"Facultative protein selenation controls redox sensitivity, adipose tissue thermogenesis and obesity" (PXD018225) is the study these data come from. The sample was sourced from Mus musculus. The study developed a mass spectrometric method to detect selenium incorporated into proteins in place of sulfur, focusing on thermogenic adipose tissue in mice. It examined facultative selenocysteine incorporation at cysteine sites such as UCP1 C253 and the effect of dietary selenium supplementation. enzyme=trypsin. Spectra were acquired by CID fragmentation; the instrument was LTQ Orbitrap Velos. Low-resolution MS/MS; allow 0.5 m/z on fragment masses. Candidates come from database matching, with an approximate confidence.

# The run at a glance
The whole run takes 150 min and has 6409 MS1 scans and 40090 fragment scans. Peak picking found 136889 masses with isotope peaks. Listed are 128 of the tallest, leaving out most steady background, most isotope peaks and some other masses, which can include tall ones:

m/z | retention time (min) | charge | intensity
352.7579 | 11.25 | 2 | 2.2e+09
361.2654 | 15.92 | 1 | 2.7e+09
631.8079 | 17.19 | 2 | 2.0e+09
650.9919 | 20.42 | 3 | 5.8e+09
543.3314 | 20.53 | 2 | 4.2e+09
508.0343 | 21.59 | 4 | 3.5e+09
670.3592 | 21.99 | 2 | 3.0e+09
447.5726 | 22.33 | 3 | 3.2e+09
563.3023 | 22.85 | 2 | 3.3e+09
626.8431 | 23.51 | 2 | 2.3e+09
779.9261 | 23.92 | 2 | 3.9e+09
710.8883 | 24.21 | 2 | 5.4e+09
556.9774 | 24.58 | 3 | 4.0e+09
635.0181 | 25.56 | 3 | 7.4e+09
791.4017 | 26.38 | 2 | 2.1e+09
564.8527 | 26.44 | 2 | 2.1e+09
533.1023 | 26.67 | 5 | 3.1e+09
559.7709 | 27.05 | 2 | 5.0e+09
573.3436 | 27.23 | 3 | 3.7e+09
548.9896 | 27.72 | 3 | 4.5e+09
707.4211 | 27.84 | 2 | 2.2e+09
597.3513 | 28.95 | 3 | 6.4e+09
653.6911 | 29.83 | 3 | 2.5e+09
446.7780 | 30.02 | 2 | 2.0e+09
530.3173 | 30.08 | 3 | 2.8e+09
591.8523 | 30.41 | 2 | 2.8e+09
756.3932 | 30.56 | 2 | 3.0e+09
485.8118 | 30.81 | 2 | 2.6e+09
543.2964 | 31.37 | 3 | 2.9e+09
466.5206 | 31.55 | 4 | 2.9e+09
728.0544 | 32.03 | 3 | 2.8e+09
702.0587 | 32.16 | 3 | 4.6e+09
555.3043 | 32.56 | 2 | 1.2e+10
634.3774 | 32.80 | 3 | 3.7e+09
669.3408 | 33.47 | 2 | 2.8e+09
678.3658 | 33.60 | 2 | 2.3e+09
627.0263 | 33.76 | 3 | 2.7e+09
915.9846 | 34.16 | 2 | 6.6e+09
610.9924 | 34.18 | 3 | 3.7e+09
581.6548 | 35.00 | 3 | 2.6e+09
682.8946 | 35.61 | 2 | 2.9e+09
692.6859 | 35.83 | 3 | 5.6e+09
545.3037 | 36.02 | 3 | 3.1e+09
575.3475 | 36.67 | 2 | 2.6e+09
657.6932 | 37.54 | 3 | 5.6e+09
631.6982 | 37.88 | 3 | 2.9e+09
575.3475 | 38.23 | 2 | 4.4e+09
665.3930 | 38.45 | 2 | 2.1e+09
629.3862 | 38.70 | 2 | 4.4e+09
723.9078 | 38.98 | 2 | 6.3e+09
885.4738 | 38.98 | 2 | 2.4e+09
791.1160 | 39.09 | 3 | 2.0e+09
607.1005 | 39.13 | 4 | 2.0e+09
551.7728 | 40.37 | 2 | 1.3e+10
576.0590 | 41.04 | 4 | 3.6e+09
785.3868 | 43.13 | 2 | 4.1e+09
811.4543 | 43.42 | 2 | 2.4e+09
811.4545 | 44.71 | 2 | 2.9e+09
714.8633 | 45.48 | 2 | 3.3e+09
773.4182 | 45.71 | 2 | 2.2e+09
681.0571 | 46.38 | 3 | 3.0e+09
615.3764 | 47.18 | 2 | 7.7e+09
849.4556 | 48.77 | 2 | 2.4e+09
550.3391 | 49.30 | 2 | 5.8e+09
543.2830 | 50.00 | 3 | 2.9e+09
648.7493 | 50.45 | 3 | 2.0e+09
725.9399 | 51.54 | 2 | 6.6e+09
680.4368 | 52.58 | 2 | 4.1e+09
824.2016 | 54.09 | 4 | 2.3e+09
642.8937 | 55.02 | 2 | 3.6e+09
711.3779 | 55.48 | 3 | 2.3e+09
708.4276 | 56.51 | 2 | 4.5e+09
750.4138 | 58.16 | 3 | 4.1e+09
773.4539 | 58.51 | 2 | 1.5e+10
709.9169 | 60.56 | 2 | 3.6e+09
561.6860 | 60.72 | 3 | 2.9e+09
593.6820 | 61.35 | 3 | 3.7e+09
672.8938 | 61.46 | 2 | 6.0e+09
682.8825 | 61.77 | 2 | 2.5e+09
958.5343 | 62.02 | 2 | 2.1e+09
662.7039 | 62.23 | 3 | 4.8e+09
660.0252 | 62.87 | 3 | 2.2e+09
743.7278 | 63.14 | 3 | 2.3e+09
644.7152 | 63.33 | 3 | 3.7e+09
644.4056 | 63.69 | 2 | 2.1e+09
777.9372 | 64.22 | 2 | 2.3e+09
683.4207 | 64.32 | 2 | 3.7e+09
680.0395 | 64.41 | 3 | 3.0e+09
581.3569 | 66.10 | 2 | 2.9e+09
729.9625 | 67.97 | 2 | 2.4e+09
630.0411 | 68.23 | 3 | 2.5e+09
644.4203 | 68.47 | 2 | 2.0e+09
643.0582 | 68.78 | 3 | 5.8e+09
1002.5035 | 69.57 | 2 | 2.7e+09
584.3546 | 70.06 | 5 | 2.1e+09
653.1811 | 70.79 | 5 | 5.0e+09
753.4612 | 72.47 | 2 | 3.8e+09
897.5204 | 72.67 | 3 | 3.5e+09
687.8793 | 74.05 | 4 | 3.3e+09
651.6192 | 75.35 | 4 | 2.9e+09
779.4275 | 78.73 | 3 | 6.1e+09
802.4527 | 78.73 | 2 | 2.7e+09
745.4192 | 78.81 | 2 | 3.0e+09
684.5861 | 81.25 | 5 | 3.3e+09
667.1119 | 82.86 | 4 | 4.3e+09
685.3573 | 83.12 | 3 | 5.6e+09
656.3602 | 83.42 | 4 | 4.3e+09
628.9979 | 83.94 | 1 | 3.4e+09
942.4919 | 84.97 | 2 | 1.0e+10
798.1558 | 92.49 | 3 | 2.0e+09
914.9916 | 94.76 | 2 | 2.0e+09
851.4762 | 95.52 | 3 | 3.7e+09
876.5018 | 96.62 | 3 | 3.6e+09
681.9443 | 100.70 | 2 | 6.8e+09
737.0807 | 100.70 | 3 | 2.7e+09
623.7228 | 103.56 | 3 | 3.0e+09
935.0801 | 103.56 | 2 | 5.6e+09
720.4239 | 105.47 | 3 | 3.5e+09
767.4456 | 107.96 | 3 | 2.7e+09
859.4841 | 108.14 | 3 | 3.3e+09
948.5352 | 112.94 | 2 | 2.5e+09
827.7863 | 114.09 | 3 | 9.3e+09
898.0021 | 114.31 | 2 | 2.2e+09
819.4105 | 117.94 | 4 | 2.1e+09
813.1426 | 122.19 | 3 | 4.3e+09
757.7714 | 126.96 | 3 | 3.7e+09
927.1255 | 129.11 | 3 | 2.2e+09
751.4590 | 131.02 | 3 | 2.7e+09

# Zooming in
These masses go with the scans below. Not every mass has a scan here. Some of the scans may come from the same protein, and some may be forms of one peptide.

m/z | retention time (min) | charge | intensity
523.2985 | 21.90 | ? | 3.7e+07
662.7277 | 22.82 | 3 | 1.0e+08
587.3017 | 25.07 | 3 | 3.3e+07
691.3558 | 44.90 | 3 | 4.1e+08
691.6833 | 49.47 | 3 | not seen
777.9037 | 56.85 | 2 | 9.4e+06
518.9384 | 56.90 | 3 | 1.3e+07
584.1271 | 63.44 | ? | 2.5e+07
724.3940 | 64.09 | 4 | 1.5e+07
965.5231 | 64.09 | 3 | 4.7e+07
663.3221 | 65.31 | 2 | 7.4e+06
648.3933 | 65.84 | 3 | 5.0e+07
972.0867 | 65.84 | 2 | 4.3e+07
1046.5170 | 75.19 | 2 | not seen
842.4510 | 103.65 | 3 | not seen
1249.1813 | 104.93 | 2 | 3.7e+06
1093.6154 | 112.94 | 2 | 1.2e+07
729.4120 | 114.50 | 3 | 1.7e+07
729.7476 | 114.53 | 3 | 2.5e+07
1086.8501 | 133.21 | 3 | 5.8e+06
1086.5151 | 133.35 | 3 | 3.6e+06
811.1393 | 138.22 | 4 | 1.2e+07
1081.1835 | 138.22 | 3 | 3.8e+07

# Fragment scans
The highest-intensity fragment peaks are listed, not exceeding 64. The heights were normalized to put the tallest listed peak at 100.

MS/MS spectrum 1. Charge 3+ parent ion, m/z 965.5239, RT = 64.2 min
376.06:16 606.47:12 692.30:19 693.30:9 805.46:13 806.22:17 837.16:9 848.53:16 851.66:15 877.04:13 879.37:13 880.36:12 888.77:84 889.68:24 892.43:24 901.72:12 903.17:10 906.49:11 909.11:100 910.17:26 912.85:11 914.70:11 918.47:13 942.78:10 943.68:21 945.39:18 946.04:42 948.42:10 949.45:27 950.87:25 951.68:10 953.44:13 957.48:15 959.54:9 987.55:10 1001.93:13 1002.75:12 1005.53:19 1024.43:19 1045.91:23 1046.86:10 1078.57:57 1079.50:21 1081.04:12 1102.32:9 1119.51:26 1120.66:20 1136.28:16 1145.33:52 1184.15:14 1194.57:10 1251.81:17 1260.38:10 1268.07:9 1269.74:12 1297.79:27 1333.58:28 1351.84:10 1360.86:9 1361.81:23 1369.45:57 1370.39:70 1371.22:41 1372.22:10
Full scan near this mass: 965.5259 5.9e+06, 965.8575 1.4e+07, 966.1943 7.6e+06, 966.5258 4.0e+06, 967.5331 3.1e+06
Top hit: [TMT6plex]-AC[Nethylmaleimide]YLSINPQK[TMT6plex]DETLETEK[TMT6plex]
Match probability: 0.99
Not ruled out: none
Fragment ions: 606.47 is y3 | 692.30 is b3 | 693.30 is b3 iso1 | 805.46 is b4 | 848.53 is y5 | 851.66 is b10(2+) | 888.77 is y11(2+) | 892.43 is b5 | 909.11 is b11(2+) | 949.45 is y6 | 959.54 is precursor-H2O(3+) | 1005.53 is b6 | 1078.57 is y7 | 1079.50 is y7 iso1 | 1081.04 is b14(2+) | 1102.32 is y15(2+) | 1119.51 is b7 | 1120.66 is b7 iso1 | 1145.33 is b15(2+) | 1260.38 is b17(2+) | 1297.79 is y17(2+)

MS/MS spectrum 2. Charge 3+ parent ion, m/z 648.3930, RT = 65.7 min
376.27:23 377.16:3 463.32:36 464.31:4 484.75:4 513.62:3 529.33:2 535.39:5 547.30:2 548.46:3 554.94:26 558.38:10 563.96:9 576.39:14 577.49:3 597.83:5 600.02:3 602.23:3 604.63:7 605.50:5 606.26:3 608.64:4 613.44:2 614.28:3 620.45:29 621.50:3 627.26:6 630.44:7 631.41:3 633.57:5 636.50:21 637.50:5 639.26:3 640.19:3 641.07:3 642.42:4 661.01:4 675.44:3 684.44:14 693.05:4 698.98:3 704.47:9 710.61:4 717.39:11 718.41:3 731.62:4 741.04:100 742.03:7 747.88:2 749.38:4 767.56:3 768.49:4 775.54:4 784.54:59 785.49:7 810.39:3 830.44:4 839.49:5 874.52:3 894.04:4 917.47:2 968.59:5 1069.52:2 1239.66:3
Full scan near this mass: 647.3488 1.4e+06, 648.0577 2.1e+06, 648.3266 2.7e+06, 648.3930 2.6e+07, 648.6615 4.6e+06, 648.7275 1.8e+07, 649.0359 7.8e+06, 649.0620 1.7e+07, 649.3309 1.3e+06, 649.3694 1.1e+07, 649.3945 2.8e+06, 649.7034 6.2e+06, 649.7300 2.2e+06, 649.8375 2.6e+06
Top hit: [TMT6plex]-TVQPLAETGLQLSK[TMT6plex]
Match probability: 0.99
Not ruled out: none
Fragment ions: 376.27 is y1 | 377.16 is y1 iso1 | 463.32 is y2 | 464.31 is y2 iso1 | 484.75 is b7(2+) | 535.39 is b8(2+) | 554.94 is b9-H2O(2+) | 558.38 is b3 | 563.96 is b9(2+) | 576.39 is y3 | 577.49 is y3 iso1 | 620.45 is b10(2+) | 684.44 is b11(2+) or y11-H2O(2+) | 704.47 is y4 | 741.04 is b12(2+) | 768.49 is b5 | 784.54 is b13(2+) | 839.49 is b6 | 874.52 is y6 | 968.59 is b7 | 1069.52 is b8 | 1239.66 is b10

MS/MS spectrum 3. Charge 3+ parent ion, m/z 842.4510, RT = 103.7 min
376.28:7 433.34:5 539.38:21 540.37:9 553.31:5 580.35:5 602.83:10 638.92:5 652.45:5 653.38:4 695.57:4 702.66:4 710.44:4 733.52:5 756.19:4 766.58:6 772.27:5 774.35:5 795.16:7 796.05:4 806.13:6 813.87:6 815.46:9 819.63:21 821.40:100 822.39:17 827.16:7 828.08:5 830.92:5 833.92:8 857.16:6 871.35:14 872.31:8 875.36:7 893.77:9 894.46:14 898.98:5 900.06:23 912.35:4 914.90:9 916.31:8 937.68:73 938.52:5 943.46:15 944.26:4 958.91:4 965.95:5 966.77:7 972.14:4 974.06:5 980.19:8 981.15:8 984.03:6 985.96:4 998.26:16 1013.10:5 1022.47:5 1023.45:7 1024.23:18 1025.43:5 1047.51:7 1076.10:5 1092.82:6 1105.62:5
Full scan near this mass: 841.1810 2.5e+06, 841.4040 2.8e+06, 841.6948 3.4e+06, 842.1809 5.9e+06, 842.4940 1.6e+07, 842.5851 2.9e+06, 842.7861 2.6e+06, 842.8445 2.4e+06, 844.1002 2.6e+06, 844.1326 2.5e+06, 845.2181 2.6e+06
Top hit: [TMT6plex]-FLS[Formyl]QPFQVAEVFTGHM[Oxidation]GK[TMT6plex]
Match probability: 0.35
Not ruled out: none
Fragment ions: 376.28 is y1 | 433.34 is y2 | 580.35 is y3 | 602.83 is b8(2+) | 733.52 is b4 | 774.35 is y5 | 875.36 is y6 | 1022.47 is y7 | 1105.62 is b7

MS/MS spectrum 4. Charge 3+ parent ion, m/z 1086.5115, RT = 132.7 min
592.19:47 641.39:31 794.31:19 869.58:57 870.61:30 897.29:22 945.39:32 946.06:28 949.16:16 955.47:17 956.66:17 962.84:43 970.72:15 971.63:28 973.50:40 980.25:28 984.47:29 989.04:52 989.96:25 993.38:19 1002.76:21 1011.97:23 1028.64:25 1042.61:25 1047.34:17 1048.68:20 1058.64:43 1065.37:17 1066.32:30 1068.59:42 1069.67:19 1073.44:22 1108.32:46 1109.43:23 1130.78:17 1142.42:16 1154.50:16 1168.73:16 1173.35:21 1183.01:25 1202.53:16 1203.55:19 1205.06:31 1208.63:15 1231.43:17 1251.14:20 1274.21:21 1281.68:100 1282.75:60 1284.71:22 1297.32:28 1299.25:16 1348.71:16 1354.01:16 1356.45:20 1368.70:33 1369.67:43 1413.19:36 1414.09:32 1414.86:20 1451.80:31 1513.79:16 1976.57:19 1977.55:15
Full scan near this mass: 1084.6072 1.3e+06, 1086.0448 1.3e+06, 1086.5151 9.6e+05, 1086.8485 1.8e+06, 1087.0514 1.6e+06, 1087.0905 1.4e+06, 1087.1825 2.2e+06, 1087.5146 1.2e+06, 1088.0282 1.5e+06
Top hit: [TMT6plex]-ASEDPLLNLVSPLDC[Nethylmaleimide]EVDAQEGDNM[Oxidation]GR
Match probability: 0.90
Not ruled out: none
Fragment ions: 794.31 is y7 | 897.29 is y15(2+) | 945.39 is y16(2+) | 955.47 is b7 | 989.04 is y17(2+) | 993.38 is y9 | 1108.32 is y10 | 1109.43 is y10 iso1 | 1168.73 is b19(2+) | 1208.63 is y21(2+) | 1281.68 is b10 | 1282.75 is b10 iso1 | 1297.32 is b21(2+) | 1368.70 is b11 | 1513.79 is b25(2+) | 1976.57 is y17 | 1977.55 is y17 iso1

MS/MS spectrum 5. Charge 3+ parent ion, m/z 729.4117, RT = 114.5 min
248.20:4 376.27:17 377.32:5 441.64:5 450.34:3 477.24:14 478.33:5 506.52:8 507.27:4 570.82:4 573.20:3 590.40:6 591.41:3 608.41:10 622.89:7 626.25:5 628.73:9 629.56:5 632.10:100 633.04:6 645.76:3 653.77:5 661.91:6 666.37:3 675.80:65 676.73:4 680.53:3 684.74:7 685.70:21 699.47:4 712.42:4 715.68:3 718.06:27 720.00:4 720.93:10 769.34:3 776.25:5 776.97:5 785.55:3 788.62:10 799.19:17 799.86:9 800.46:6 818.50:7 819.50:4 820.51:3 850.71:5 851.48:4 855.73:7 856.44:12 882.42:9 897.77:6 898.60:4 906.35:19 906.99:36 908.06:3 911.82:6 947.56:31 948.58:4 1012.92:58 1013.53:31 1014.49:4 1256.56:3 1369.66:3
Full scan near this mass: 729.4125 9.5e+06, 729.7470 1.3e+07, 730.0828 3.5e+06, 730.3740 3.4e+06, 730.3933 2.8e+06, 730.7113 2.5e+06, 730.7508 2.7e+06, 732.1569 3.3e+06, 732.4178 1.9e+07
Top hit: [TMT6plex]-VVNEINIEDLC[Nethylmaleimide]LTK[TMT6plex]
Match probability: 0.90
Not ruled out: none
Fragment ions: 376.27 is y1 | 377.32 is y1 iso1 | 477.24 is y2 | 478.33 is y2 iso1 | 506.52 is b7(2+) | 570.82 is b8(2+) | 590.40 is y3 | 628.73 is b9(2+) | 675.80 is b10-H2O(2+) | 799.19 is b11(2+) | 800.46 is y4-H2O | 818.50 is y4 | 819.50 is y4 iso1 | 906.35 is b13(2+)

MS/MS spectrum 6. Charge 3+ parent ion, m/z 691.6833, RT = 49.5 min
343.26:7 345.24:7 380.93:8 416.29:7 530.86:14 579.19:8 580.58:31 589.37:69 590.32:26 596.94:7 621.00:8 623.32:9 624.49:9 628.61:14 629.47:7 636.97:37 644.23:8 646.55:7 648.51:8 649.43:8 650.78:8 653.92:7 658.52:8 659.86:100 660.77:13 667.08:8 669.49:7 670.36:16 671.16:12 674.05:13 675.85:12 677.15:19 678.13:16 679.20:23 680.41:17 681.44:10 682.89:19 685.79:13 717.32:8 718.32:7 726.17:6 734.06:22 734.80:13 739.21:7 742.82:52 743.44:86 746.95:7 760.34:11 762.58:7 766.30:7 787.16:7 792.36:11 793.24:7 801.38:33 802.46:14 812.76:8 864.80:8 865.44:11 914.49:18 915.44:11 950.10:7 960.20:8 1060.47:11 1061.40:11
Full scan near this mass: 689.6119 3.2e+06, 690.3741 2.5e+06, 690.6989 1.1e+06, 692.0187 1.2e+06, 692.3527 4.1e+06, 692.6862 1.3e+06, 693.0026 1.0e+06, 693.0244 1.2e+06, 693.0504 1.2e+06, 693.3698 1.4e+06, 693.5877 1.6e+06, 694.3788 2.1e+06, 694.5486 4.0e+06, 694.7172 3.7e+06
Top hit: [TMT6plex]-IMDPN[Deamidated]IVGNEHYDVAR
Match probability: 0.98
Not ruled out: none
Fragment ions: 343.26 is b1 | 345.24 is y3 | 380.93 is y6(2+) | 530.86 is y9(2+) | 580.58 is y10(2+) | 589.37 is b3 | 590.32 is b3 iso1 | 623.32 is y5 | 636.97 is y11(2+) | 648.51 is b10-H2O(2+) | 734.06 is y13-H2O(2+) | 742.82 is y13(2+) | 760.34 is y6 | 801.38 is b5 | 802.46 is b5 iso1 | 914.49 is b6 or b14(2+) | 950.10 is b15(2+) | 1060.47 is y9

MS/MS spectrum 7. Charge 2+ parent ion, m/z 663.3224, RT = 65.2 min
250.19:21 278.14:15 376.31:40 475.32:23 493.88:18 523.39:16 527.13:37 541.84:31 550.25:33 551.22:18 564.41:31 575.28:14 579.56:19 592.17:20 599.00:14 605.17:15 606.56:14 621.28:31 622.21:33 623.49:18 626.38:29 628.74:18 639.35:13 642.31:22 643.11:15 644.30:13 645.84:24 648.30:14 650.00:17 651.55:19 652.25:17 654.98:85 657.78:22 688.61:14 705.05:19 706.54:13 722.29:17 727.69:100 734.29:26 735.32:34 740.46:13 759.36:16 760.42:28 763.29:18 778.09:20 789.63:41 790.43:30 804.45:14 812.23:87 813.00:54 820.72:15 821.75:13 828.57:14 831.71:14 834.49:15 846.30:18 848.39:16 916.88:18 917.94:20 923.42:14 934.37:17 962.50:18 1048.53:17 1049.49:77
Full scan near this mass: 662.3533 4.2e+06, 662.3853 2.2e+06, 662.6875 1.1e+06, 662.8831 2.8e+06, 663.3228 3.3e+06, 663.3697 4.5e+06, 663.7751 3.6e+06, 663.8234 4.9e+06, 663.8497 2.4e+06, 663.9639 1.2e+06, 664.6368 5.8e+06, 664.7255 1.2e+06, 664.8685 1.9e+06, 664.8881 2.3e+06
Top hit: NYSNLLAFC[Nethylmaleimide]R
Match probability: 0.98
Not ruled out: none
Fragment ions: 250.19 is a2 | 278.14 is b2 | 550.25 is y3 | 575.28 is b5-NH3 | 592.17 is b5 | 606.56 is y9(2+) | 621.28 is y4 | 734.29 is y5 | 759.36 is b7-NH3 | 923.42 is b8 | 1048.53 is y8

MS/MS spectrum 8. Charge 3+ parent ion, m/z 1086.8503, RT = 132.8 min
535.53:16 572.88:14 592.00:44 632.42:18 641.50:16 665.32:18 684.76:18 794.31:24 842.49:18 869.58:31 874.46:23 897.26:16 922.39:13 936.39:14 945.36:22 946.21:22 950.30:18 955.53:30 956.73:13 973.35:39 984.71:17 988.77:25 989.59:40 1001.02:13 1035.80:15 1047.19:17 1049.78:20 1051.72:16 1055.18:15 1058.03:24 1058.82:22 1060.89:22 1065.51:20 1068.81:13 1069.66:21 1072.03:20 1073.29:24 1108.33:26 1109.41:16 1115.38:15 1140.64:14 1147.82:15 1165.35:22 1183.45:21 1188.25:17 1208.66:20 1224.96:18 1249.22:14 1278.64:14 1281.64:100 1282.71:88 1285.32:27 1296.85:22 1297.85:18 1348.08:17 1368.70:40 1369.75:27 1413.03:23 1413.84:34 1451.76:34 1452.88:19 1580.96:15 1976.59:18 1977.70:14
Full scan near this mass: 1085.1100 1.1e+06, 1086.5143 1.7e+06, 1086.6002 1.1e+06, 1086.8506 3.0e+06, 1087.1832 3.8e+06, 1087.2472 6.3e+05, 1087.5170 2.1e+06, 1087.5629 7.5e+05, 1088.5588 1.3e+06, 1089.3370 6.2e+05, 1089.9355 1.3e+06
Top hit: [TMT6plex]-ASEDPLLNLVSPLDC[Nethylmaleimide]EVDAQEGDNM[Oxidation]GR selected as M+1
Match probability: 0.90
Not ruled out: none
Fragment ions: 592.00 is b9(2+) | 665.32 is y6 | 794.31 is y7 | 842.49 is b6 | 897.26 is y15(2+) | 922.39 is y8 | 936.39 is y16-H2O(2+) | 945.36 is y16(2+) | 955.53 is b7 | 988.77 is y17(2+) | 1069.66 is b8 | 1108.33 is y10 | 1109.41 is y10 iso1 | 1208.66 is y21(2+) | 1281.64 is b10 | 1282.71 is b10 iso1 | 1368.70 is b11 | 1369.75 is b11 iso1

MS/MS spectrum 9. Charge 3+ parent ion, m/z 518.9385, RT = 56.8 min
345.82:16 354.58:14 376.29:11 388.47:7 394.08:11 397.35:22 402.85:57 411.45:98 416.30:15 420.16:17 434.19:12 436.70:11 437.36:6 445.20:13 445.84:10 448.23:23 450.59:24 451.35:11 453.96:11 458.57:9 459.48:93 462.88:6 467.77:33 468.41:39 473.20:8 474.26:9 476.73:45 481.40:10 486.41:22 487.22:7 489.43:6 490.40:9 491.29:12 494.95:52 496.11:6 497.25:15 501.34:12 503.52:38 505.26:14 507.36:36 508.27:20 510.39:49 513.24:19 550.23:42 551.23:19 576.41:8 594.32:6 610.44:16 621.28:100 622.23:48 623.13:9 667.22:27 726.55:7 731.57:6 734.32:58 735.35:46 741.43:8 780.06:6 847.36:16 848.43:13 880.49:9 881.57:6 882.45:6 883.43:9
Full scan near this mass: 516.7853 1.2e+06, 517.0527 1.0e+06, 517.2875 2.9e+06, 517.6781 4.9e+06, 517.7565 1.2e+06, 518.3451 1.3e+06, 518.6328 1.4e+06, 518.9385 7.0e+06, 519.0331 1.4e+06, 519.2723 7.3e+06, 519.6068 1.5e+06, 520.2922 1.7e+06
Relative to scan 7, this peptide measures about 229.16 Da heavier. Shared peaks include scan 7's y3, y4 and y5. Shifted by that mass: that scan's b2 to 507.36.
Top hit: [TMT6plex]-NYSNLLAFC[Nethylmaleimide]R
Match probability: 0.99
Not ruled out: none
Fragment ions: 411.45 is b5(2+) | 467.77 is b6(2+) | 481.40 is y7(2+) | 503.52 is b7(2+) | 507.36 is b2 | 513.24 is precursor-H2O(3+) | 550.23 is y3 | 551.23 is y3 iso1 | 594.32 is b3 | 621.28 is y4 | 622.23 is y4 iso1 | 734.32 is y5 | 847.36 is y6

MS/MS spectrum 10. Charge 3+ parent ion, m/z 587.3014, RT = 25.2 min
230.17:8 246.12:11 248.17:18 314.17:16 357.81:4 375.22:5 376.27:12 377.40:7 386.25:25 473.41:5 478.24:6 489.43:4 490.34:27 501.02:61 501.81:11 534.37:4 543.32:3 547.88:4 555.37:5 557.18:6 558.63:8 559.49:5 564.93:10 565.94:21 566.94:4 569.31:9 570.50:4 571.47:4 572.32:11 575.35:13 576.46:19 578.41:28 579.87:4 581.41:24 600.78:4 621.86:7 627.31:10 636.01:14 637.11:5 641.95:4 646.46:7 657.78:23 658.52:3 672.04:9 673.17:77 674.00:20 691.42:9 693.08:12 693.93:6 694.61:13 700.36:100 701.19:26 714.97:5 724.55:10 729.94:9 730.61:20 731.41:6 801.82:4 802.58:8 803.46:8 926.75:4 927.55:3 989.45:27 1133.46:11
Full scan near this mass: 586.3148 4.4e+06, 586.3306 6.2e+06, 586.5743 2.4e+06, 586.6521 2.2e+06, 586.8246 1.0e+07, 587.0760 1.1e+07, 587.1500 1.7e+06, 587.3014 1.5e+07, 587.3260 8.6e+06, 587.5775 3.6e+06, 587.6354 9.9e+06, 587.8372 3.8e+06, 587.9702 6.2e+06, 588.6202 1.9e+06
Top hit: [TMT6plex]-TFPAC[Nethylmaleimide]DGSHNK[TMT6plex]
Match probability: 0.99
Not ruled out: none
Fragment ions: 314.17 is y3(2+) | 357.81 is y4(2+) | 376.27 is y1 | 386.25 is y5(2+) | 478.24 is b2 | 490.34 is y2 | 575.35 is b3 | 581.41 is precursor-H2O(3+) | 627.31 is y3 | 636.01 is b9(2+) | 641.95 is y9(2+) | 646.46 is b4 | 693.08 is b10(2+) | 989.45 is b6 | 1133.46 is b8

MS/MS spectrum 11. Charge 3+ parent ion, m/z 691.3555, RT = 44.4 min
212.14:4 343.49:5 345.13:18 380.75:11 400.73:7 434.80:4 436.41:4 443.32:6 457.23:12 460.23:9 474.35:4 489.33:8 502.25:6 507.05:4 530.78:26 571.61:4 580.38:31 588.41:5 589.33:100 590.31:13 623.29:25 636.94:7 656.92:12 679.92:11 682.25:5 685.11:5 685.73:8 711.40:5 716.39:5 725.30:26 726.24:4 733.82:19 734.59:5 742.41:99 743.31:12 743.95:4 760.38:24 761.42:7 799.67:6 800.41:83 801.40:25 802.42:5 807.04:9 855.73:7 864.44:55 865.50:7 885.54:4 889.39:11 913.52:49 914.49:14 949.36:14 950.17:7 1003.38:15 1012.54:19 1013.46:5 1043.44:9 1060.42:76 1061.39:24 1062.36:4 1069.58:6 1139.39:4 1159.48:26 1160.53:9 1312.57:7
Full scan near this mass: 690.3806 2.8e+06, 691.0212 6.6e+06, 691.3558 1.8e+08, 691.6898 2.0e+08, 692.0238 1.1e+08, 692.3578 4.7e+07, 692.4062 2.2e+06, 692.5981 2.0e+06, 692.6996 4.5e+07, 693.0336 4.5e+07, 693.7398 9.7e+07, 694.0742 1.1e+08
Compared with scan 6, the neutral mass is about 0.98 Da lighter. The peaks in common include that scan's y5, y6, y6(2+), y9, y9(2+), y10(2+), y11(2+) and y13(2+).
Top hit: [TMT6plex]-IMDPNIVGNEHYDVAR
Match probability: 0.99
Not ruled out: none
Fragment ions: 345.13 is y3 | 380.75 is y6(2+) | 460.23 is y4 | 474.35 is b2 | 502.25 is y8(2+) | 530.78 is y9(2+) | 580.38 is y10(2+) | 589.33 is b3 | 590.31 is b3 iso1 | 623.29 is y5 | 636.94 is y11(2+) | 656.92 is b10(2+) | 716.39 is b11-H2O(2+) | 725.30 is b11(2+) | 733.82 is y13-NH3(2+) or y13-H2O(2+) | 742.41 is y13(2+) | 760.38 is y6 | 761.42 is y6 iso1 | 800.41 is b5 | 801.40 is b5 iso1 | 807.04 is b12(2+) | 864.44 is b13(2+) | 889.39 is y7 | 913.52 is b6 | 914.49 is b6 iso1 | 949.36 is b15(2+) | 1003.38 is y8 | 1012.54 is b7 | 1013.46 is b7 iso1 | 1043.44 is y9-NH3 | 1060.42 is y9 | 1061.39 is y9 iso1 | 1069.58 is b8 | 1159.48 is y10 | 1160.53 is y10 iso1 | 1312.57 is b10

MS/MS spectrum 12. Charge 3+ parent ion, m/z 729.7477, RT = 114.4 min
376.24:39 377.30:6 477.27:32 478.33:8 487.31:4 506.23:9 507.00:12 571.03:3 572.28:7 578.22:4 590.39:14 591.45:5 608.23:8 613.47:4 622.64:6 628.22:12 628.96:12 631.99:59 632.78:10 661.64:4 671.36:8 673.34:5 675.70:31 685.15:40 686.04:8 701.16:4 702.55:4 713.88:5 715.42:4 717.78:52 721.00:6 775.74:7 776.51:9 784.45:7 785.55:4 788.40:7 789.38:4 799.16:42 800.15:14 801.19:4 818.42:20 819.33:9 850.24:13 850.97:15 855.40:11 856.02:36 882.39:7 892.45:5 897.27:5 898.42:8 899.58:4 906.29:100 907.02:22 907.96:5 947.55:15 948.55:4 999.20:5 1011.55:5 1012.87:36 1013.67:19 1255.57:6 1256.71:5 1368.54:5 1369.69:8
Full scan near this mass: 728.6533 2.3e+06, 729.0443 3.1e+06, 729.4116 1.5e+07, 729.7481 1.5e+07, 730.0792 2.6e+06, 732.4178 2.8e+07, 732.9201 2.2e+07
Top hit: [TMT6plex]-VVNEINIEDLC[Nethylmaleimide]LTK[TMT6plex] selected as M+1
Match probability: 0.85
Not ruled out: none
Fragment ions: 376.24 is y1 | 377.30 is y1 iso1 | 477.27 is y2 | 478.33 is y2 iso1 | 506.23 is b7(2+) | 571.03 is b8(2+) | 572.28 is y3-H2O | 590.39 is y3 | 591.45 is y3 iso1 | 628.22 is b9(2+) | 671.36 is b4 | 675.70 is b10-H2O(2+) | 685.15 is b10(2+) | 784.45 is b5 | 785.55 is b5 iso1 | 799.16 is b11(2+) | 818.42 is y4 | 819.33 is y4 iso1 | 855.40 is b12(2+) | 898.42 is b6 | 899.58 is b6 iso1 | 906.29 is b13(2+) | 1011.55 is b7 | 1255.57 is b9 | 1256.71 is b9 iso1 | 1368.54 is b10

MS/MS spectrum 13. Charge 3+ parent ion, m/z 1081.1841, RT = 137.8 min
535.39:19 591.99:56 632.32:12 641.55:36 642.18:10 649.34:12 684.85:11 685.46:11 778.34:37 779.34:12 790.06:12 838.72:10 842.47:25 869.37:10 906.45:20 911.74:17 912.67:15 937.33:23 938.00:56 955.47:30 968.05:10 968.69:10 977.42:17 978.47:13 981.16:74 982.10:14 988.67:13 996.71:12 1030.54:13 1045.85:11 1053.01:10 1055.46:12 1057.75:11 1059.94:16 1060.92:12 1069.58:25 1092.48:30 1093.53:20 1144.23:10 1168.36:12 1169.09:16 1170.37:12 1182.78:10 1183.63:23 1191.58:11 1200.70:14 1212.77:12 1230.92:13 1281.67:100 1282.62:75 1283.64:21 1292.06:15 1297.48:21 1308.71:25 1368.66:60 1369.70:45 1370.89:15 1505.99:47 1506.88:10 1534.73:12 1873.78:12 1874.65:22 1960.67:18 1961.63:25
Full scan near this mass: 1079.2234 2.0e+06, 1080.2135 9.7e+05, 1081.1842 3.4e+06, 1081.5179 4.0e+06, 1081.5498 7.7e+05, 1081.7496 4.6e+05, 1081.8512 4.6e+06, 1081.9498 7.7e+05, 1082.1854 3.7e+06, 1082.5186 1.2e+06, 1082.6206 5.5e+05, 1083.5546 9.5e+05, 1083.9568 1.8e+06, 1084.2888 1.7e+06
Relative to scan 4, this peptide measures about 15.98 Da lighter. Shared peaks include that scan's b7, b10 and b11. Moved by the same mass, divided by the ion's charge: that scan's b25(2+) to 1505.99, y7 to 778.34, y9 to 977.42, y10 to 1092.48, y16(2+) to 937.33.
Top hit: [TMT6plex]-ASEDPLLNLVSPLDC[Nethylmaleimide]EVDAQEGDNMGR
Match probability: 0.99
Not ruled out: none
Fragment ions: 591.99 is y5 or b9(2+) | 632.32 is b4 | 649.34 is y6 | 778.34 is y7 | 779.34 is y7 iso1 | 790.06 is b13(2+) | 838.72 is b14-H2O(2+) | 842.47 is b6 | 906.45 is y8 | 937.33 is y16(2+) | 955.47 is b7 | 977.42 is y9 | 978.47 is y9 iso1 | 981.16 is y17(2+) | 1030.54 is y18(2+) | 1069.58 is b8 | 1092.48 is y10 | 1093.53 is y10 iso1 | 1144.23 is y20(2+) | 1182.78 is b9 | 1191.58 is y11 | 1200.70 is y21(2+) | 1281.67 is b10 | 1282.62 is b10 iso1 | 1368.66 is b11 | 1369.70 is b11 iso1 | 1505.99 is b25(2+) | 1873.78 is y16 | 1960.67 is y17 | 1961.63 is y17 iso1

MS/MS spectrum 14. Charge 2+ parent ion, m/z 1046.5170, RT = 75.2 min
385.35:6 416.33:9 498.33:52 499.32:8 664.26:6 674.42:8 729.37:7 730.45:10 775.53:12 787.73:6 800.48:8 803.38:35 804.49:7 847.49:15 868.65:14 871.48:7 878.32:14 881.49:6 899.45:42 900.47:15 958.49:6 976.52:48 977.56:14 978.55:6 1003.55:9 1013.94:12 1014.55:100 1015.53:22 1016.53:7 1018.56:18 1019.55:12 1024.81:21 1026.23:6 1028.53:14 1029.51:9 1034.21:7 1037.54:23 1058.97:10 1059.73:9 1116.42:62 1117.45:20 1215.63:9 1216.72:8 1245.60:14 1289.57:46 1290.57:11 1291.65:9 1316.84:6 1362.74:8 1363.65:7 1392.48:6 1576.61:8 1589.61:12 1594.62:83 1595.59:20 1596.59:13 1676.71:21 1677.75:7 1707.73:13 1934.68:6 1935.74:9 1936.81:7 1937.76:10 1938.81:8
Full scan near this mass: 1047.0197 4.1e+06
Top hit: [TMT6plex]-WSGNEPTDEFSDLPLR
Match probability: 0.99
Not ruled out: none
Fragment ions: 385.35 is y3 | 416.33 is b1 | 498.33 is y4 | 499.32 is y4 iso1 | 674.42 is b4 | 775.53 is a5 | 803.38 is b5 | 804.49 is b5 iso1 | 847.49 is y7 | 900.47 is b6 | 958.49 is y8-H2O | 976.52 is y8 | 977.56 is y8 iso1 | 1037.54 is precursor-H2O(2+) | 1116.42 is b8 | 1117.45 is b8 iso1 | 1245.60 is b9 | 1289.57 is y11 | 1290.57 is y11 iso1 | 1392.48 is b10 | 1576.61 is b12-H2O | 1589.61 is y14 | 1594.62 is b12 | 1595.59 is b12 iso1 | 1676.71 is y15 | 1677.75 is y15 iso1 | 1707.73 is b13

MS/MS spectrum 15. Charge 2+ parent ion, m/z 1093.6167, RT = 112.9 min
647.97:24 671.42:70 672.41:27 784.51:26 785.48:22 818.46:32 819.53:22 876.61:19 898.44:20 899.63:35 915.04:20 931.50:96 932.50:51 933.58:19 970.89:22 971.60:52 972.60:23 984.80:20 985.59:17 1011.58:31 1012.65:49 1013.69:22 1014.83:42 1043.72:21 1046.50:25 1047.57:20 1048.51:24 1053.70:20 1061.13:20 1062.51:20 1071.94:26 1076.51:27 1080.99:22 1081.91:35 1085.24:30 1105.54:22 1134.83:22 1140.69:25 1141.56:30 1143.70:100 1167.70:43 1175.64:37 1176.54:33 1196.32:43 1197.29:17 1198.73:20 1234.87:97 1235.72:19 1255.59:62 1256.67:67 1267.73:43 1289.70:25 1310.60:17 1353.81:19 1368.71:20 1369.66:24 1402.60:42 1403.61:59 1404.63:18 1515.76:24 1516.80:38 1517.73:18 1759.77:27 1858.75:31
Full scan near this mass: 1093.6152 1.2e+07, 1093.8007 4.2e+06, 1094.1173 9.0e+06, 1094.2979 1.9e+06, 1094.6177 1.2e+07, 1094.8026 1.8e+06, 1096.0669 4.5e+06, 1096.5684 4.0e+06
Top hit: [TMT6plex]-VVNEINIEDLC[Nethylmaleimide]LTK[TMT6plex]
Match probability: 0.99
Not ruled out: none
Fragment ions: 671.42 is b4 | 672.41 is b4 iso1 | 784.51 is b5 | 818.46 is y4 | 898.44 is b6 | 931.50 is y5 | 932.50 is y5 iso1 | 1011.58 is b7 | 1046.50 is y6 | 1047.57 is y6 iso1 | 1140.69 is b8 | 1175.64 is y7 | 1176.54 is y7 iso1 | 1255.59 is b9 | 1368.71 is b10 | 1402.60 is y9 | 1515.76 is y10

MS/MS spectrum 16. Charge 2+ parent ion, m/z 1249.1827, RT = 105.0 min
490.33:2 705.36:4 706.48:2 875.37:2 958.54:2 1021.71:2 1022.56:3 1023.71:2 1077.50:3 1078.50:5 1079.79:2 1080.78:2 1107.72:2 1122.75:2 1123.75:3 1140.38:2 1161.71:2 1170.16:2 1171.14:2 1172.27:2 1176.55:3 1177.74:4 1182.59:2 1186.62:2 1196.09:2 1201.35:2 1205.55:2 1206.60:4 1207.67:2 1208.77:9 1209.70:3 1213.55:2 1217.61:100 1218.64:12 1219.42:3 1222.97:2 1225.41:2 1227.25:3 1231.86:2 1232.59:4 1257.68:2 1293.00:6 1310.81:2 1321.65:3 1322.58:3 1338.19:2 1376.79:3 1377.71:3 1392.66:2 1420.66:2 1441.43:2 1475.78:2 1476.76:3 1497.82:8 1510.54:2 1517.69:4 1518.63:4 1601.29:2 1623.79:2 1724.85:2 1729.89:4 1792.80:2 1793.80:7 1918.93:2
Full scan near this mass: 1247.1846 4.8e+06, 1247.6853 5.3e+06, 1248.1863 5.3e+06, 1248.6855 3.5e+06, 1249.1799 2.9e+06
Top hit: [TMT6plex]-FLSQPFQVAEVFTGHM[Oxidation]GK[TMT6plex]
Match probability: 0.90
Not ruled out: none
Fragment ions: 705.36 is b4 | 706.48 is b4 iso1 | 1022.56 is y7 | 1023.71 is y7 iso1 | 1077.50 is b7 | 1176.55 is b8 | 1232.59 is y9-H2O | 1321.65 is y10 | 1322.58 is y10 iso1 | 1376.79 is b10 | 1475.78 is b11 | 1792.80 is y14

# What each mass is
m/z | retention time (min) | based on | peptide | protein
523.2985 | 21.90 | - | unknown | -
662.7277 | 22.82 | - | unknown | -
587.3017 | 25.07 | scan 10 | [TMT6plex]-TFPAC[Nethylmaleimide]DGSHNK[TMT6plex] | Cisd2
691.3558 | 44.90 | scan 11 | [TMT6plex]-IMDPNIVGNEHYDVAR | Atp5f1b
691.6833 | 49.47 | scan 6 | [TMT6plex]-IMDPN[Deamidated]IVGNEHYDVAR | Atp5f1b
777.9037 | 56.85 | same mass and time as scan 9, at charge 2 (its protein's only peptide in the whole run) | [TMT6plex]-NYSNLLAFC[Nethylmaleimide]R | Mtx2 (rests on one peptide)
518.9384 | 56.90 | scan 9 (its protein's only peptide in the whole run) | [TMT6plex]-NYSNLLAFC[Nethylmaleimide]R | Mtx2 (rests on one peptide)
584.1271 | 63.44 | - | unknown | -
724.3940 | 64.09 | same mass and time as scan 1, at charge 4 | [TMT6plex]-AC[Nethylmaleimide]YLSINPQK[TMT6plex]DETLETEK[TMT6plex] | Actr1a
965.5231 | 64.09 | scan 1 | [TMT6plex]-AC[Nethylmaleimide]YLSINPQK[TMT6plex]DETLETEK[TMT6plex] | Actr1a
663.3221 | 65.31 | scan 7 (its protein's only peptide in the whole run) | NYSNLLAFC[Nethylmaleimide]R | Mtx2 (rests on one peptide)
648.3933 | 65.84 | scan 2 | [TMT6plex]-TVQPLAETGLQLSK[TMT6plex] | Acad11
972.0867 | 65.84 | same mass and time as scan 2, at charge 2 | [TMT6plex]-TVQPLAETGLQLSK[TMT6plex] | Acad11
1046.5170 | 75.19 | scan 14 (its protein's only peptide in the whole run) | [TMT6plex]-WSGNEPTDEFSDLPLR | Lrch3 (rests on one peptide)
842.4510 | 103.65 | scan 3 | [TMT6plex]-FLS[Formyl]QPFQVAEVFTGHM[Oxidation]GK[TMT6plex] (only a guess) | Atp5f1b, if the peptide is right
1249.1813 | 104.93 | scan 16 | [TMT6plex]-FLSQPFQVAEVFTGHM[Oxidation]GK[TMT6plex] | Atp5f1b
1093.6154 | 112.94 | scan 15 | [TMT6plex]-VVNEINIEDLC[Nethylmaleimide]LTK[TMT6plex] | Cisd2
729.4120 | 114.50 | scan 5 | [TMT6plex]-VVNEINIEDLC[Nethylmaleimide]LTK[TMT6plex] | Cisd2
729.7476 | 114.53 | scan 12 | [TMT6plex]-VVNEINIEDLC[Nethylmaleimide]LTK[TMT6plex] selected as M+1 | Cisd2
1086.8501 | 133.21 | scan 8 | [TMT6plex]-ASEDPLLNLVSPLDC[Nethylmaleimide]EVDAQEGDNM[Oxidation]GR selected as M+1 | Npepl1
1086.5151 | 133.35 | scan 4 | [TMT6plex]-ASEDPLLNLVSPLDC[Nethylmaleimide]EVDAQEGDNM[Oxidation]GR | Npepl1
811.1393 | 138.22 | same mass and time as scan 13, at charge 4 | [TMT6plex]-ASEDPLLNLVSPLDC[Nethylmaleimide]EVDAQEGDNMGR | Npepl1
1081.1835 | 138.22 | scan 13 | [TMT6plex]-ASEDPLLNLVSPLDC[Nethylmaleimide]EVDAQEGDNMGR | Npepl1

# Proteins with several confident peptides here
- Scans 5, 10, 12 and 15: 2 peptides of CDGSH iron-sulfur domain-containing protein 2 (Cisd2, Q9CQB5). These scans cover residues 82-95 and 106-116 of its 135 residues.
- Scans 6, 11 and 16: 2 peptides of ATP synthase F(1) complex catalytic subunit beta, mitochondrial (Atp5f1b, P56480). These scans cover residues 407-422 and 463-480 of its 529 residues. Scan 3 may belong here too.